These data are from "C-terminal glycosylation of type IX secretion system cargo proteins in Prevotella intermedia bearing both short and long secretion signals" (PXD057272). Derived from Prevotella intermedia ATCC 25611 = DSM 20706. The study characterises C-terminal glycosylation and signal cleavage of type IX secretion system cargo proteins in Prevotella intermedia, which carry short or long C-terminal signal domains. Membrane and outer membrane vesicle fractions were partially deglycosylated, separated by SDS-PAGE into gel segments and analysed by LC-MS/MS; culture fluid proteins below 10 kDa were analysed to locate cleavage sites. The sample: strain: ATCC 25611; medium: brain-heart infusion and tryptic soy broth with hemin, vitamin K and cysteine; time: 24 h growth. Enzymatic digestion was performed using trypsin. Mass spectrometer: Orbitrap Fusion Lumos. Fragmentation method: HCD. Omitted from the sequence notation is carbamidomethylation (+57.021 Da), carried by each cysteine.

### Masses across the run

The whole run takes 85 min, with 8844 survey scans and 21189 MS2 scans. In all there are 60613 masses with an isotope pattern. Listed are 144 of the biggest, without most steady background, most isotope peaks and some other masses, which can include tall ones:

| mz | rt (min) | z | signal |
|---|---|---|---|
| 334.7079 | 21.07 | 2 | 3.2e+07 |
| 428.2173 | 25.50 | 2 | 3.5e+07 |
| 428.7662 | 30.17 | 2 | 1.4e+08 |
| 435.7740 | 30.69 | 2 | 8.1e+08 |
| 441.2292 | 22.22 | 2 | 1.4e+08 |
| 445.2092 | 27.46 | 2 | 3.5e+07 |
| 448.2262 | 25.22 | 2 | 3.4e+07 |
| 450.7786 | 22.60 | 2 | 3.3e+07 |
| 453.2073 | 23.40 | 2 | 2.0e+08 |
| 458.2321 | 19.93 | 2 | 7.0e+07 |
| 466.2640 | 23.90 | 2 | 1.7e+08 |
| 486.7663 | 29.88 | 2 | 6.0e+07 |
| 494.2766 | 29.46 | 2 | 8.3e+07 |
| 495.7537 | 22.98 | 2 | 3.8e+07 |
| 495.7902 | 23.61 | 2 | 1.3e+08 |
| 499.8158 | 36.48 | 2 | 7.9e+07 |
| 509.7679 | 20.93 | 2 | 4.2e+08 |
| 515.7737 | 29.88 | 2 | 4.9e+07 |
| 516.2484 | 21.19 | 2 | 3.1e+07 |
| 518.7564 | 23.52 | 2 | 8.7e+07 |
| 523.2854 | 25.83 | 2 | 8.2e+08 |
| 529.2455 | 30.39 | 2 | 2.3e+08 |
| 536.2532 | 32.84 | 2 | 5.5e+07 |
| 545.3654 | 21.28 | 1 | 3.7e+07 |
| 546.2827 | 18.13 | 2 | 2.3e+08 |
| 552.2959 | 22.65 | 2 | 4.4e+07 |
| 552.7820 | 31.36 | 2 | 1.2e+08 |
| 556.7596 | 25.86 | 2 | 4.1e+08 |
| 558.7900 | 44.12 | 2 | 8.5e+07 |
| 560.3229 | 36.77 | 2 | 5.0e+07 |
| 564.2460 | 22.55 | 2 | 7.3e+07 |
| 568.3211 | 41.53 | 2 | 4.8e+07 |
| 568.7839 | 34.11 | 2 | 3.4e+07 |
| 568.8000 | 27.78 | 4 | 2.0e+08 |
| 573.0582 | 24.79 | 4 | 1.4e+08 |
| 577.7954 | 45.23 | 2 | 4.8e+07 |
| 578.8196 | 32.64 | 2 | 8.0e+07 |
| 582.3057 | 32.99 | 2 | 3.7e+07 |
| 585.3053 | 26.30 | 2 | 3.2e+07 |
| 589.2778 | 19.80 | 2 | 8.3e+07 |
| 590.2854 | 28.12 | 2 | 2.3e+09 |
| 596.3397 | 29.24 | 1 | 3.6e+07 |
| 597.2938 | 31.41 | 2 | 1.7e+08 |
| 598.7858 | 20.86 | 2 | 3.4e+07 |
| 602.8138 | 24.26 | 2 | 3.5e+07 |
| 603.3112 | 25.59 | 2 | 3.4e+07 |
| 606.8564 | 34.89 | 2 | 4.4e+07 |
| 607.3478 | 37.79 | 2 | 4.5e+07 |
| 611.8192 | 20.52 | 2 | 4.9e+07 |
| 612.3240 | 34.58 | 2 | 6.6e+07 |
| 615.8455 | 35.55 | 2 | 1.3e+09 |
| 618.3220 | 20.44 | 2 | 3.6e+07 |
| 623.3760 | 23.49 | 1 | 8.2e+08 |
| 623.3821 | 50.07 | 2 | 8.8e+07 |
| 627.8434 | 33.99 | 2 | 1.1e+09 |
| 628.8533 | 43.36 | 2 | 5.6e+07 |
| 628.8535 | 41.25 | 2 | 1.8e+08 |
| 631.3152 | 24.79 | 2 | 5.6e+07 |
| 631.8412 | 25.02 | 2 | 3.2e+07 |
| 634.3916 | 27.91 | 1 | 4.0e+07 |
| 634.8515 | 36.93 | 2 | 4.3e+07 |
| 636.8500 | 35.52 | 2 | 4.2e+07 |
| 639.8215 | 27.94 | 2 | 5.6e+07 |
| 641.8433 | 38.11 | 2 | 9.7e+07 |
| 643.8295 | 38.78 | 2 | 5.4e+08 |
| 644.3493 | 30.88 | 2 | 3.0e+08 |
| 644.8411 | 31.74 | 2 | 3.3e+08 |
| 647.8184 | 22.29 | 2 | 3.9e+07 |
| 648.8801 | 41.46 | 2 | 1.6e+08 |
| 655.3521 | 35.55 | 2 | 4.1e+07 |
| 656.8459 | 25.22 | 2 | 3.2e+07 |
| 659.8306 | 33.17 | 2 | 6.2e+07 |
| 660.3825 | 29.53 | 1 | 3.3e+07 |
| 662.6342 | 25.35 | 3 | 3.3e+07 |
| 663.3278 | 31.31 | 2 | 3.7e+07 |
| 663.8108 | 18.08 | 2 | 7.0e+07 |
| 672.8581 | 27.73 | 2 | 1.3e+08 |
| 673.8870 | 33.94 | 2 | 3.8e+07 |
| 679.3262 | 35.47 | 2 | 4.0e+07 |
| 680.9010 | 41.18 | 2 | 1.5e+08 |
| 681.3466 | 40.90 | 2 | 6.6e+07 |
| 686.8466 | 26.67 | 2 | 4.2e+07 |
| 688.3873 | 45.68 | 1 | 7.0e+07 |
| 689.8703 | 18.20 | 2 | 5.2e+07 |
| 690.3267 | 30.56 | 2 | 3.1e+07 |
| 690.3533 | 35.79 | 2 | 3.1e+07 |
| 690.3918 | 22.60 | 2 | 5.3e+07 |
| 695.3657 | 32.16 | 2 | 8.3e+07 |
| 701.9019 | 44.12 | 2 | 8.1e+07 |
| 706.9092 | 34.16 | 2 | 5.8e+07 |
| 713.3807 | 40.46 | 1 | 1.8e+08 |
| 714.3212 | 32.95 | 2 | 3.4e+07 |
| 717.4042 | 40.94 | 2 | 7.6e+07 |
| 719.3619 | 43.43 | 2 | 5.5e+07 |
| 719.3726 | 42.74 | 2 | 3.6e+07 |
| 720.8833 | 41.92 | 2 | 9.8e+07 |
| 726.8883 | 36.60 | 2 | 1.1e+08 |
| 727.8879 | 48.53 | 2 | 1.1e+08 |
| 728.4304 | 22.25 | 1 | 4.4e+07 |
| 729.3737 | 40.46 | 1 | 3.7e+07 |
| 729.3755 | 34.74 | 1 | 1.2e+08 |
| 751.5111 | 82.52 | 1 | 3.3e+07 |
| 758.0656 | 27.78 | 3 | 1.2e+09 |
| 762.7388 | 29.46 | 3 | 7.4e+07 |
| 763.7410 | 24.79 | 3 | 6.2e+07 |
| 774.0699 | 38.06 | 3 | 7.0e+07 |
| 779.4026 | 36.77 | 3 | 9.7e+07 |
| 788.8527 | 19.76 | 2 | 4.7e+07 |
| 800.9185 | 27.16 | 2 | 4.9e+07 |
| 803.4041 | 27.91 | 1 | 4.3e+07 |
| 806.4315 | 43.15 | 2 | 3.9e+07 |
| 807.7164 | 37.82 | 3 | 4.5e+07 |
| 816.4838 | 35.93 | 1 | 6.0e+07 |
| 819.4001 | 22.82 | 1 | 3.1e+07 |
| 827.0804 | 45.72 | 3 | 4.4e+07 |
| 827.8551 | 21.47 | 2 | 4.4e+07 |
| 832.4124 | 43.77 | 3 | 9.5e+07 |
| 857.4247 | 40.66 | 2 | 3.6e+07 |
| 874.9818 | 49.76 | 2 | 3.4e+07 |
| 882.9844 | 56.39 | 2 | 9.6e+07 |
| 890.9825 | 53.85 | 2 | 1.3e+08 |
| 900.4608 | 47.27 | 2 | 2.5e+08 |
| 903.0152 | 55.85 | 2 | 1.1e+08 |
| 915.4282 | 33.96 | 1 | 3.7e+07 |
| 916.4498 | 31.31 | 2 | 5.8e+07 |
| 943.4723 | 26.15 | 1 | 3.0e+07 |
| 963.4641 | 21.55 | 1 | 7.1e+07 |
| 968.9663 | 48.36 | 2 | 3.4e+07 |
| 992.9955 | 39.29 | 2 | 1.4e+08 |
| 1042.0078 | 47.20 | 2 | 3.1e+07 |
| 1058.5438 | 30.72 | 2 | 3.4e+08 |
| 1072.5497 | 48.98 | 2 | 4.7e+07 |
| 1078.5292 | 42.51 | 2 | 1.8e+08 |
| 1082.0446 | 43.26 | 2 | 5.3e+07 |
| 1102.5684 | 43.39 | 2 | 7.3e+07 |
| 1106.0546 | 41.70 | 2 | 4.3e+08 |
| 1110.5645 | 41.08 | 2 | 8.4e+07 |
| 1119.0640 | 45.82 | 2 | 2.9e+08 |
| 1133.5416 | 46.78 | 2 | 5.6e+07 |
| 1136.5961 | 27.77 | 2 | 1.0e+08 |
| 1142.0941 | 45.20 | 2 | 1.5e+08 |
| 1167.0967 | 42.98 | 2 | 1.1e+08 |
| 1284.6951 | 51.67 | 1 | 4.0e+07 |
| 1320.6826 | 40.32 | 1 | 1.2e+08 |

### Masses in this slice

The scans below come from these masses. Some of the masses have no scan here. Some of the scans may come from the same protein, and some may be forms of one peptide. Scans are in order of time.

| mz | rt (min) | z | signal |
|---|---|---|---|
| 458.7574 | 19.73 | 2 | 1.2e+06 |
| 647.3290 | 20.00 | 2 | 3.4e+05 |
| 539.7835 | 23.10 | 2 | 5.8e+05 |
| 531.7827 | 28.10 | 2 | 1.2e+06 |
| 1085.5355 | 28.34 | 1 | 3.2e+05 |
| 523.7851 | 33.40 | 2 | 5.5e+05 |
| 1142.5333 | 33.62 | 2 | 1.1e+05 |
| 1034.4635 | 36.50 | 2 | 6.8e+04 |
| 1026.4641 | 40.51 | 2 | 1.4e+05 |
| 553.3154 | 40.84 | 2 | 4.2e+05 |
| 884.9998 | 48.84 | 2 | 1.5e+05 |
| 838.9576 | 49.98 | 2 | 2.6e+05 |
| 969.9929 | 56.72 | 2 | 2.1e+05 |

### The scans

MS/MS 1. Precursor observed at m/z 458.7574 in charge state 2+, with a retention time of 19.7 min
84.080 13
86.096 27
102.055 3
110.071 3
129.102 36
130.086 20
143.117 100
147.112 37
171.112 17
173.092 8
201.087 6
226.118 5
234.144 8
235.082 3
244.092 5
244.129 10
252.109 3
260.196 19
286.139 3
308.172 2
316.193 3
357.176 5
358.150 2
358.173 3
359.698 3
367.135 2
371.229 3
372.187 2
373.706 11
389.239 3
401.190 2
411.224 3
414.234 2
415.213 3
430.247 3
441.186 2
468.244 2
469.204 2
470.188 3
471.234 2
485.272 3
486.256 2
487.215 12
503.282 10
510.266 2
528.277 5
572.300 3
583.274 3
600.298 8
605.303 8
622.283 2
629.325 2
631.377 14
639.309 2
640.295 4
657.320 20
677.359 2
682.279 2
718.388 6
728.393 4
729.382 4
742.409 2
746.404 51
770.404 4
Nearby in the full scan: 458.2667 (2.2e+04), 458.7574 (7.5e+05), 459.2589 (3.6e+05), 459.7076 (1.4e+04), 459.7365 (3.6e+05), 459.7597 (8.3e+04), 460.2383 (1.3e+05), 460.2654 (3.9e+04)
Candidate: GIDKNEIK
Posterior probability: 0.99
Protein: Elongation factor Tu (tuf, A0A2A6EK37)
Matched peaks:
| m/z | ion |
|---|---|
| 84.08 | imm K-17 |
| 86.10 | imm L/I |
| 102.06 | imm E |
| 129.10 | y1-18 |
| 130.09 | y1-17 |
| 143.12 | a2 |
| 147.11 | y1 |
| 171.11 | b2 |
| 244.09 | internal NE |
| 244.13 | internal DK |
| 260.20 | y2 |
| 286.14 | b3 |
| 316.19 | y5^2 |
| 357.18 | internal NEI |
| 358.17 | internal DKN |
| 371.23 | y3-18 |
| 372.19 | internal KNE |
| 373.71 | y6^2 |
| 389.24 | y3 |
| 414.23 | b4 |
| 430.25 | y7^2 |
| 485.27 | y4-18 |
| 486.26 | y4-17 |
| 487.22 | internal DKNE |
| 503.28 | y4 |
| 510.27 | b5-18 |
| 528.28 | b5 |
| 629.33 | a6 |
| 631.38 | y5 |
| 639.31 | b6-18 |
| 640.30 | b6-17 |
| 657.32 | b6 |
| 728.39 | y6-18 |
| 729.38 | y6-17 |
| 742.41 | a7 |
| 746.40 | y6 |
| 770.40 | b7 |

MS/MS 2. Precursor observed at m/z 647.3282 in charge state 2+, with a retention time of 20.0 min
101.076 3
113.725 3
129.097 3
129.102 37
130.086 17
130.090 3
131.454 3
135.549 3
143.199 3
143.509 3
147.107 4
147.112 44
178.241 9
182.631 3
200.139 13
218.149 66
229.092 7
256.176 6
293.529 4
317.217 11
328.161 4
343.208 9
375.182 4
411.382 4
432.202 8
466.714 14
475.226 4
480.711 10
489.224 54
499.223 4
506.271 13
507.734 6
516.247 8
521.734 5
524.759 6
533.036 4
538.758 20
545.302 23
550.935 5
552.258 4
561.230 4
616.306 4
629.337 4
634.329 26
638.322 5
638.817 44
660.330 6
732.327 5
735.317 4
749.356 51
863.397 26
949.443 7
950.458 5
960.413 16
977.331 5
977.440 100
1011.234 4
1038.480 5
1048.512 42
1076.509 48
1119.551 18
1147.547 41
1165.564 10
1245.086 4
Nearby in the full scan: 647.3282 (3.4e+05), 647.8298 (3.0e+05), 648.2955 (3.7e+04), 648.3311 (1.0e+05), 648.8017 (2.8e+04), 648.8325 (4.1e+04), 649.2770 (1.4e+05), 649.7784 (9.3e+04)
Candidate: RVSYQDNNVAK
Posterior probability: 0.99
Protein: Adhesin (CTI16_09710, A0AAJ3RGY1)
Matched peaks:
| m/z | ion |
|---|---|
| 129.10 | y1-18 |
| 130.09 | y1-17 |
| 147.11 | y1 |
| 200.14 | y2-18 |
| 218.15 | y2 |
| 229.09 | internal NN |
| 256.18 | b2 |
| 317.22 | y3 |
| 328.16 | internal NNV |
| 343.21 | b3 |
| 375.18 | b6^2 |
| 432.20 | b7^2 |
| 480.71 | b8-17^2 |
| 489.22 | b8^2 |
| 506.27 | b4 |
| 538.76 | b9^2 |
| 545.30 | y5 |
| 634.33 | b5 |
| 638.32 | parent-18^2 |
| 638.82 | parent-17^2 |
| 660.33 | y6 |
| 732.33 | b6-17 |
| 749.36 | b6 |
| 863.40 | b7 |
| 949.44 | a8 |
| 960.41 | b8-17 |
| 977.44 | b8 |
| 1038.48 | y9 |
| 1048.51 | a9 |
| 1076.51 | b9 |
| 1119.55 | a10 |
| 1147.55 | b10 |

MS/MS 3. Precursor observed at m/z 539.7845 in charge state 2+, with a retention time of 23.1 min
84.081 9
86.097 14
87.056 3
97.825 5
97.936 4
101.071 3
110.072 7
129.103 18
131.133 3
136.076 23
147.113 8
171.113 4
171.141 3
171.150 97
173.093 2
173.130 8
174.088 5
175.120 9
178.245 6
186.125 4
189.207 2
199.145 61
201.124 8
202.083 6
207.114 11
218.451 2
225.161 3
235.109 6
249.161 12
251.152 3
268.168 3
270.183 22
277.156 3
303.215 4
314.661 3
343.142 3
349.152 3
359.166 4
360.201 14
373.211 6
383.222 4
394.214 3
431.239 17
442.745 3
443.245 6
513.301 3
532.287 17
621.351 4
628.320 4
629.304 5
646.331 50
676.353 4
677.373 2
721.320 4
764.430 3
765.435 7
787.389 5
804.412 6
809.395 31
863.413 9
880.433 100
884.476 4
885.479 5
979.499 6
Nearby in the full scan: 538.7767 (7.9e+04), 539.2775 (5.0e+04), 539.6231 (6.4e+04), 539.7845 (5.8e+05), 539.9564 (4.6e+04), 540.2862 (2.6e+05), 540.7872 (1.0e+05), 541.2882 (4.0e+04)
Candidate: VVAYNTAGAGR
Posterior probability: 0.99
Protein: Adhesin (CTI16_09710, A0AAJ3RGY1)
Matched peaks:
| m/z | ion |
|---|---|
| 87.06 | imm N |
| 136.08 | imm Y |
| 171.11 | internal VA |
| 171.15 | a2 |
| 173.09 | internal TA |
| 175.12 | y1 |
| 199.15 | b2 |
| 207.11 | internal AY-28 |
| 235.11 | internal AY |
| 270.18 | b3 |
| 314.66 | y7-18^2 |
| 349.15 | internal AYN |
| 360.20 | y4 |
| 431.24 | y5 |
| 532.29 | y6 |
| 628.32 | y7-18 |
| 629.30 | y7-17 |
| 646.33 | y7 |
| 809.40 | y8 |
| 863.41 | y9-17 |
| 880.43 | y9 |
| 979.50 | y10 |

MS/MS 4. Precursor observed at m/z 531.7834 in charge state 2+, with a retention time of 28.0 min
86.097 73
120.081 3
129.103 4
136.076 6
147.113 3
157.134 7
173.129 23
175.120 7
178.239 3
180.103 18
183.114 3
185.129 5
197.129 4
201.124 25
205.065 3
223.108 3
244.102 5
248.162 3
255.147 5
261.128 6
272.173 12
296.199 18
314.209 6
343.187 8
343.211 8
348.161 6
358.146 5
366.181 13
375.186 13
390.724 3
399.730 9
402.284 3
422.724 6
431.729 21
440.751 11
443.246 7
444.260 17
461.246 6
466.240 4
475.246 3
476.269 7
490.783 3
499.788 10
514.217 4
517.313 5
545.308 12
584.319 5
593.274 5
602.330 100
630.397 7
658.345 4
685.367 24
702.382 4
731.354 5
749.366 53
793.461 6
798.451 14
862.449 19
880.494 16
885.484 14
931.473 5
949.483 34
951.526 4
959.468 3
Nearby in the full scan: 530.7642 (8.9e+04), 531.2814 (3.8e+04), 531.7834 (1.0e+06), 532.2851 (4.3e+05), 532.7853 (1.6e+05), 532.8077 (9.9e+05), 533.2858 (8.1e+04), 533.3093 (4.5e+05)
Candidate: ISLM[Oxidation]GTTAPR
Posterior probability: 0.99
Protein: Adhesin (CTI16_09710, A0AAJ3RGY1)
Matched peaks:
| m/z | ion |
|---|---|
| 86.10 | imm L/I |
| 173.13 | a2 |
| 175.12 | y1 |
| 183.11 | b2-18 |
| 201.12 | b2 |
| 205.07 | internal M[Oxidation]G |
| 255.15 | y2-17 |
| 261.13 | internal LM[Oxidation] |
| 272.17 | y2 |
| 296.20 | b3-18 |
| 314.21 | b3 |
| 343.19 | y7-64^2 |
| 343.21 | y3 |
| 348.16 | internal SLM[Oxidation] |
| 366.18 | y7-18^2 |
| 375.19 | y7^2 |
| 399.73 | y8-64^2 |
| 422.72 | y8-18^2 |
| 431.73 | y8^2 |
| 443.25 | y9-64^2 |
| 444.26 | y4 |
| 461.25 | b4 |
| 466.24 | y9-18^2 |
| 475.25 | y9^2 |
| 499.79 | parent-64^2 |
| 545.31 | y5 |
| 584.32 | y6-18 |
| 602.33 | y6 |
| 685.37 | y7-64 |
| 731.35 | y7-18 |
| 749.37 | y7 |
| 798.45 | y8-64 |
| 862.45 | y8 |
| 885.48 | y9-64 |
| 931.47 | y9-18 |
| 949.48 | y9 |

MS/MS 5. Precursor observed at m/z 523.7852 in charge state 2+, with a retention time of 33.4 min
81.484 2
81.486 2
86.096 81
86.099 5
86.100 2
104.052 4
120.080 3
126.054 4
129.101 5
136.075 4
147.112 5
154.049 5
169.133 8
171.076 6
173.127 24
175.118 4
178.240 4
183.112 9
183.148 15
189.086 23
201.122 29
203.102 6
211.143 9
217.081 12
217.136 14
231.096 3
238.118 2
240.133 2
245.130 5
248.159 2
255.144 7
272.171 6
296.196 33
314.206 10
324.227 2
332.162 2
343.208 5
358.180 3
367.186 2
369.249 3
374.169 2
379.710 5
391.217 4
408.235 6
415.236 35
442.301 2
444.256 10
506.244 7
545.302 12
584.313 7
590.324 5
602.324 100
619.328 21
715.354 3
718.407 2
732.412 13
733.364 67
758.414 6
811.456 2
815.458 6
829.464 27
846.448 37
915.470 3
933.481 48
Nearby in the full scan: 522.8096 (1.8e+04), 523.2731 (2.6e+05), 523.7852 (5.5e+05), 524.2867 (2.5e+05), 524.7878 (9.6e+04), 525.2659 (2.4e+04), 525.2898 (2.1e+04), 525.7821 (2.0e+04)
Relative to scan 4, this peptide measures about 16.00 Da lighter. Shared peaks include scan 4's b2, b3, y1, y2, y3, y4, y5 and y6. Shifted by that mass, divided by the ion's charge: scan 4's y7 to 733.36, y7^2 to 367.19, y8 to 846.45, y9 to 933.48.
Candidate: ISLMGTTAPR
Posterior probability: 0.99
Protein: Adhesin (CTI16_09710, A0AAJ3RGY1)
Matched peaks:
| m/z | ion |
|---|---|
| 86.10 | imm L/I |
| 104.05 | imm M |
| 173.13 | a2 |
| 175.12 | y1 |
| 183.11 | b2-18 |
| 201.12 | b2 |
| 203.10 | internal TT |
| 217.14 | internal LM-28 |
| 245.13 | internal LM |
| 255.14 | y2-17 |
| 272.17 | y2 |
| 296.20 | b3-18 |
| 314.21 | b3 |
| 332.16 | internal SLM |
| 343.21 | y3 |
| 358.18 | y7-18^2 |
| 367.19 | y7^2 |
| 444.26 | y4 |
| 545.30 | y5 |
| 584.31 | y6-18 |
| 602.32 | y6 |
| 715.35 | y7-18 |
| 733.36 | y7 |
| 846.45 | y8 |
| 915.47 | y9-18 |
| 933.48 | y9 |

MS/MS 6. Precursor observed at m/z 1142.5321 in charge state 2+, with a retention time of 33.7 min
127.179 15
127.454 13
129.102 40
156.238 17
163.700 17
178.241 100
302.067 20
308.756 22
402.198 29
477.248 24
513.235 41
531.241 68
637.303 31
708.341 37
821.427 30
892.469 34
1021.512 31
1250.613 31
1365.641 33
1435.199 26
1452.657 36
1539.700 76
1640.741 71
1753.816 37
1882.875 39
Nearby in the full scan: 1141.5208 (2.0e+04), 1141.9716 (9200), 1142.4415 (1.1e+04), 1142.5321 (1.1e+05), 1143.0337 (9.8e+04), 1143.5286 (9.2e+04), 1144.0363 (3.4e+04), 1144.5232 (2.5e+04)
Candidate: SADKEITSSDQTEALASFNNR
Posterior probability: 0.99
Protein: Adhesin (CTI16_09710, A0AAJ3RGY1)
Matched peaks:
| m/z | ion |
|---|---|
| 402.20 | b4 |
| 513.24 | b5-18 |
| 531.24 | b5 |
| 637.30 | y5 |
| 708.34 | y6 |
| 821.43 | y7 |
| 892.47 | y8 |
| 1021.51 | y9 |
| 1250.61 | y11 |
| 1365.64 | y12 |
| 1452.66 | y13 |
| 1539.70 | y14 |
| 1640.74 | y15 |
| 1753.82 | y16 |
| 1882.88 | y17 |

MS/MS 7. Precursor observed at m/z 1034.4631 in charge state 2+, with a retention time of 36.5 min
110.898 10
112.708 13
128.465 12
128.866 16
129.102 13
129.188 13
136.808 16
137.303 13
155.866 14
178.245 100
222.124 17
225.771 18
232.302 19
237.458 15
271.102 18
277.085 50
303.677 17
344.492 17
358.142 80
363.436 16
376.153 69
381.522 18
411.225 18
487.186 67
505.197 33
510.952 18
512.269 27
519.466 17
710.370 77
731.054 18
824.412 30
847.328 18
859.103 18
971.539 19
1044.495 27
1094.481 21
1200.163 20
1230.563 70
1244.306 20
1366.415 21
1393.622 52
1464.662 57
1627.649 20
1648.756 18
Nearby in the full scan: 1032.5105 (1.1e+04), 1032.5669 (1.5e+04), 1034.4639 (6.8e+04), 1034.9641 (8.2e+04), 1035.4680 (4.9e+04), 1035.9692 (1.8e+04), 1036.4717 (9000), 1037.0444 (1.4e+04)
Candidate: EVM[Oxidation]EVAYGEGYNPTTYTK
Posterior probability: 0.99
Protein: Adhesin (CTI16_09710, A0AAJ3RGY1)
Matched peaks:
| m/z | ion |
|---|---|
| 129.10 | y1-18 |
| 277.09 | internal M[Oxidation]E |
| 358.14 | b3-18 |
| 376.15 | b3 |
| 411.23 | y3 |
| 487.19 | b4-18 |
| 505.20 | b4 |
| 512.27 | y4 |
| 710.37 | y6 |
| 824.41 | y7 |
| 1044.50 | y9 |
| 1230.56 | y11 |
| 1393.62 | y12 |
| 1464.66 | y13 |

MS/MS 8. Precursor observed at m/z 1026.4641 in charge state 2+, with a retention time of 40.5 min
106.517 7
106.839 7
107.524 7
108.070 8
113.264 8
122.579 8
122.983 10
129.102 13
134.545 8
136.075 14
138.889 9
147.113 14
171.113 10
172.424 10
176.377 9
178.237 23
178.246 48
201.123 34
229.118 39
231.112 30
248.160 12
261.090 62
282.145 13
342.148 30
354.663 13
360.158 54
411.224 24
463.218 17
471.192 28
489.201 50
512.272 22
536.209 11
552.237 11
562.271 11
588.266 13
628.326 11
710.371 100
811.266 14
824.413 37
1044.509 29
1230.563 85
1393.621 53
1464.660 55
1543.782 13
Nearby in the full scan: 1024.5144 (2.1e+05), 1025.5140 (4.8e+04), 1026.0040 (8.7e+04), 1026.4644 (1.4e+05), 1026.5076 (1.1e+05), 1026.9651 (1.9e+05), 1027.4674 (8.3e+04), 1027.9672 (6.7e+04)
Compared with scan 7, the neutral mass is about 16.00 Da lighter. Recurring here: that scan's y3, y4, y6, y7, y11, y12 and y13. Moved by the same mass: scan 7's b3 to 360.16, b4 to 489.20.
Candidate: EVMEVAYGEGYNPTTYTK
Posterior probability: 0.99
Protein: Adhesin (CTI16_09710, A0AAJ3RGY1)
Matched peaks:
| m/z | ion |
|---|---|
| 129.10 | y1-18 |
| 136.08 | imm Y |
| 147.11 | y1 |
| 171.11 | internal VA |
| 201.12 | a2 |
| 229.12 | b2 |
| 248.16 | y2 |
| 261.09 | internal ME |
| 342.15 | b3-18 |
| 360.16 | b3 |
| 411.22 | y3 |
| 463.22 | internal EVAY |
| 471.19 | b4-18 |
| 489.20 | b4 |
| 512.27 | y4 |
| 588.27 | b5 |
| 710.37 | y6 |
| 824.41 | y7 |
| 1230.56 | y11 |
| 1393.62 | y12 |
| 1464.66 | y13 |

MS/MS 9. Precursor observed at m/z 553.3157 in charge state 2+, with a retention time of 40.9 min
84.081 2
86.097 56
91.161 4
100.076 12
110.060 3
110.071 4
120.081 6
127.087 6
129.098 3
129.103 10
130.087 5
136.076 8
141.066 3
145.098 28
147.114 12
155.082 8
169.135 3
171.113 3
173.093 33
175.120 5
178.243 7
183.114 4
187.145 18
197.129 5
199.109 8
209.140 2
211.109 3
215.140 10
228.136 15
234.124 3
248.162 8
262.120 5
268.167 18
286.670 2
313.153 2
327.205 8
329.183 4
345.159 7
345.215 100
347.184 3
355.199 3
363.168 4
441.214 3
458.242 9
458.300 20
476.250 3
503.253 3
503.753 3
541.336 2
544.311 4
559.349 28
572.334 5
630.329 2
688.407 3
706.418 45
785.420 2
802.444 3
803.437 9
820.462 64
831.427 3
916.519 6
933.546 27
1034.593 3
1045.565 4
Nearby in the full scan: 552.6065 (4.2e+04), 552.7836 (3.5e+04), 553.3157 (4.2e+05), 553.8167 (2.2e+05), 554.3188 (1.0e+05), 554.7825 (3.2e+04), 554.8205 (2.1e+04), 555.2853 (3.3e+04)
Candidate: ATLNFTLPTK
Posterior probability: 0.99
Protein: Adhesin (CTI16_09710, A0AAJ3RGY1)
Matched peaks:
| m/z | ion |
|---|---|
| 84.08 | imm K-17 |
| 86.10 | imm L/I |
| 120.08 | imm F |
| 129.10 | y1-18 |
| 130.09 | y1-17 |
| 145.10 | a2 |
| 147.11 | y1 |
| 155.08 | b2-18 |
| 171.11 | internal PT-28 |
| 173.09 | b2 |
| 187.15 | internal TL-28 |
| 197.13 | internal TL-18 |
| 199.11 | internal PT |
| 215.14 | internal TL |
| 228.14 | internal LN |
| 234.12 | internal NF-28 |
| 248.16 | y2 |
| 262.12 | internal NF |
| 268.17 | b3-18 |
| 327.21 | y3-18 |
| 329.18 | internal TLN |
| 345.16 | internal NFT-18 |
| 345.22 | y3 |
| 363.17 | internal NFT |
| 458.30 | y4 |
| 476.25 | internal TLNF |
| 541.34 | y5-18 |
| 544.31 | parent-18^2 |
| 559.35 | y5 |
| 630.33 | b6-18 |
| 688.41 | y6-18 |
| 706.42 | y6 |
| 802.44 | y7-18 |
| 803.44 | y7-17 |
| 820.46 | y7 |
| 916.52 | y8-17 |
| 933.55 | y8 |
| 1034.59 | y9 |

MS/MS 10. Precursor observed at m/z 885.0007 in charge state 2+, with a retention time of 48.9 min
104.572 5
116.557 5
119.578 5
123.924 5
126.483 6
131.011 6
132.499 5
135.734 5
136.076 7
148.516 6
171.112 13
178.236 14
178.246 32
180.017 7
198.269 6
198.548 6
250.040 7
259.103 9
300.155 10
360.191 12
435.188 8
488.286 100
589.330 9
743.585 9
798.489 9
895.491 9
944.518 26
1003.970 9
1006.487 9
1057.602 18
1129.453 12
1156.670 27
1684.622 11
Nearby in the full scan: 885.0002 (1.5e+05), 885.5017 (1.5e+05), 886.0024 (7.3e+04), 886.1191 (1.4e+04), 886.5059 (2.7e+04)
Candidate: GIASNGIVIGNALTPPFK
Posterior probability: 0.90
Protein: Adhesin (CTI16_09710, A0AAJ3RGY1)
Matched peaks:
| m/z | ion |
|---|---|
| 171.11 | b2 |
| 259.10 | internal SNG |
| 488.29 | y4 |
| 589.33 | y5 |
| 944.52 | y9 |
| 1057.60 | y10 |
| 1156.67 | y11 |

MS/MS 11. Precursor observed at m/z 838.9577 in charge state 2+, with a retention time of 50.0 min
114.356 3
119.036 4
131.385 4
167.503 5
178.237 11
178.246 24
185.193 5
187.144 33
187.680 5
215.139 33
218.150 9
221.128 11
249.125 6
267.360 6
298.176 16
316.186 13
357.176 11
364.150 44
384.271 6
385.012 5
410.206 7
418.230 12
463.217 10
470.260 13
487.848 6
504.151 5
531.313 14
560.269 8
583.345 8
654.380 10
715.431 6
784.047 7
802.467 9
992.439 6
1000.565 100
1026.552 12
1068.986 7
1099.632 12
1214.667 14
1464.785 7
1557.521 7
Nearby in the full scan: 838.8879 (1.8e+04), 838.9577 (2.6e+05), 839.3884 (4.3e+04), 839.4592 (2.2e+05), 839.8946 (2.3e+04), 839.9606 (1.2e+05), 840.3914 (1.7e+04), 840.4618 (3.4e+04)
Candidate: TLTFDVPTSAIIAEAK
Posterior probability: 0.99
Protein: Adhesin (CTI16_09710, A0AAJ3RGY1)
Matched peaks:
| m/z | ion |
|---|---|
| 187.14 | a2 |
| 215.14 | b2 |
| 218.15 | y2 |
| 221.13 | internal TF-28 |
| 249.13 | internal TF |
| 298.18 | b3-18 |
| 316.19 | b3 |
| 357.18 | internal PTSA |
| 364.15 | internal TFD |
| 418.23 | y4 |
| 463.22 | internal TFDV |
| 470.26 | internal PTSAI |
| 531.31 | y5 |
| 560.27 | b5-18 |
| 583.35 | internal PTSAII |
| 715.43 | y7 |
| 802.47 | y8 |
| 1000.57 | y10 |
| 1099.63 | y11 |
| 1214.67 | y12 |

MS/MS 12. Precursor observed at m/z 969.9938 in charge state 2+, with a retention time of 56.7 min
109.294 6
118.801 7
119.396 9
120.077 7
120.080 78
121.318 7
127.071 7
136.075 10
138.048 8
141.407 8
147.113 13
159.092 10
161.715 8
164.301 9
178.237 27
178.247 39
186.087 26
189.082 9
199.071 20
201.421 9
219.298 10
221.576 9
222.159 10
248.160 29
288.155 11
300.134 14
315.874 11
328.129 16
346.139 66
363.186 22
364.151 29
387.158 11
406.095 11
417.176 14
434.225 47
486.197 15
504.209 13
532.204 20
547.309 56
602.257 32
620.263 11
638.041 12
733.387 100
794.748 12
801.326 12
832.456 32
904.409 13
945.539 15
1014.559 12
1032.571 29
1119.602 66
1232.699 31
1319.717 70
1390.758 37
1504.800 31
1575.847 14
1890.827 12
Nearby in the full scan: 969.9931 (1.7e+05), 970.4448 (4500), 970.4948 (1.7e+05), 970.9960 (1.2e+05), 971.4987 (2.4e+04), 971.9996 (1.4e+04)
Candidate: ESFANASLSSLVWLADTK
Posterior probability: 0.99
Protein: Adhesin (CTI16_09710, A0AAJ3RGY1)
Matched peaks:
| m/z | ion |
|---|---|
| 120.08 | imm F |
| 147.11 | y1 |
| 159.09 | imm W |
| 186.09 | internal AN |
| 199.07 | b2-18 |
| 248.16 | y2 |
| 288.16 | internal SLS |
| 346.14 | b3-18 |
| 363.19 | y3 |
| 364.15 | b3 |
| 417.18 | b4-18 |
| 434.23 | y4 |
| 532.20 | b5-17 |
| 547.31 | y5 |
| 602.26 | b6-18 |
| 620.26 | b6 |
| 733.39 | y6 |
| 832.46 | y7 |
| 945.54 | y8 |
| 1014.56 | y9-18 |
| 1032.57 | y9 |
| 1119.60 | y10 |
| 1232.70 | y11 |
| 1319.72 | y12 |
| 1390.76 | y13 |
| 1504.80 | y14 |
| 1575.85 | y15 |

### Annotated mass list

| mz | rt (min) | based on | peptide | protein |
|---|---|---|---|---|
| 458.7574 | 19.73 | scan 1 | GIDKNEIK | tuf |
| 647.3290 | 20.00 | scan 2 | RVSYQDNNVAK | Adhesin (A0AAJ3RGY1) |
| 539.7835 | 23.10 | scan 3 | VVAYNTAGAGR | Adhesin (A0AAJ3RGY1) |
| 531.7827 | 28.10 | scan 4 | ISLM[Oxidation]GTTAPR | Adhesin (A0AAJ3RGY1) |
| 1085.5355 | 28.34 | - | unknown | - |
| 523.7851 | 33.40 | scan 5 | ISLMGTTAPR | Adhesin (A0AAJ3RGY1) |
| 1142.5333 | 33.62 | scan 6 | SADKEITSSDQTEALASFNNR | Adhesin (A0AAJ3RGY1) |
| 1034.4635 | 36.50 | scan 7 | EVM[Oxidation]EVAYGEGYNPTTYTK | Adhesin (A0AAJ3RGY1) |
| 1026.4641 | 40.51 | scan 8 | EVMEVAYGEGYNPTTYTK | Adhesin (A0AAJ3RGY1) |
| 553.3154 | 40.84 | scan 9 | ATLNFTLPTK | Adhesin (A0AAJ3RGY1) |
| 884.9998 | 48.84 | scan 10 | GIASNGIVIGNALTPPFK | Adhesin (A0AAJ3RGY1) |
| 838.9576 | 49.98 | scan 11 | TLTFDVPTSAIIAEAK | Adhesin (A0AAJ3RGY1) |
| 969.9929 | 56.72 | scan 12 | ESFANASLSSLVWLADTK | Adhesin (A0AAJ3RGY1) |

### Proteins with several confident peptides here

- Scans 2, 3, 4, 5, 6, 7, 8, 9, 10, 11 and 12: 9 peptides of Adhesin (CTI16_09710, A0AAJ3RGY1). These scans cover residues 517-534, 613-630, 705-714, 748-758, 765-775, 899-916, 953-962 and 1090-1126 of its 1481 residues.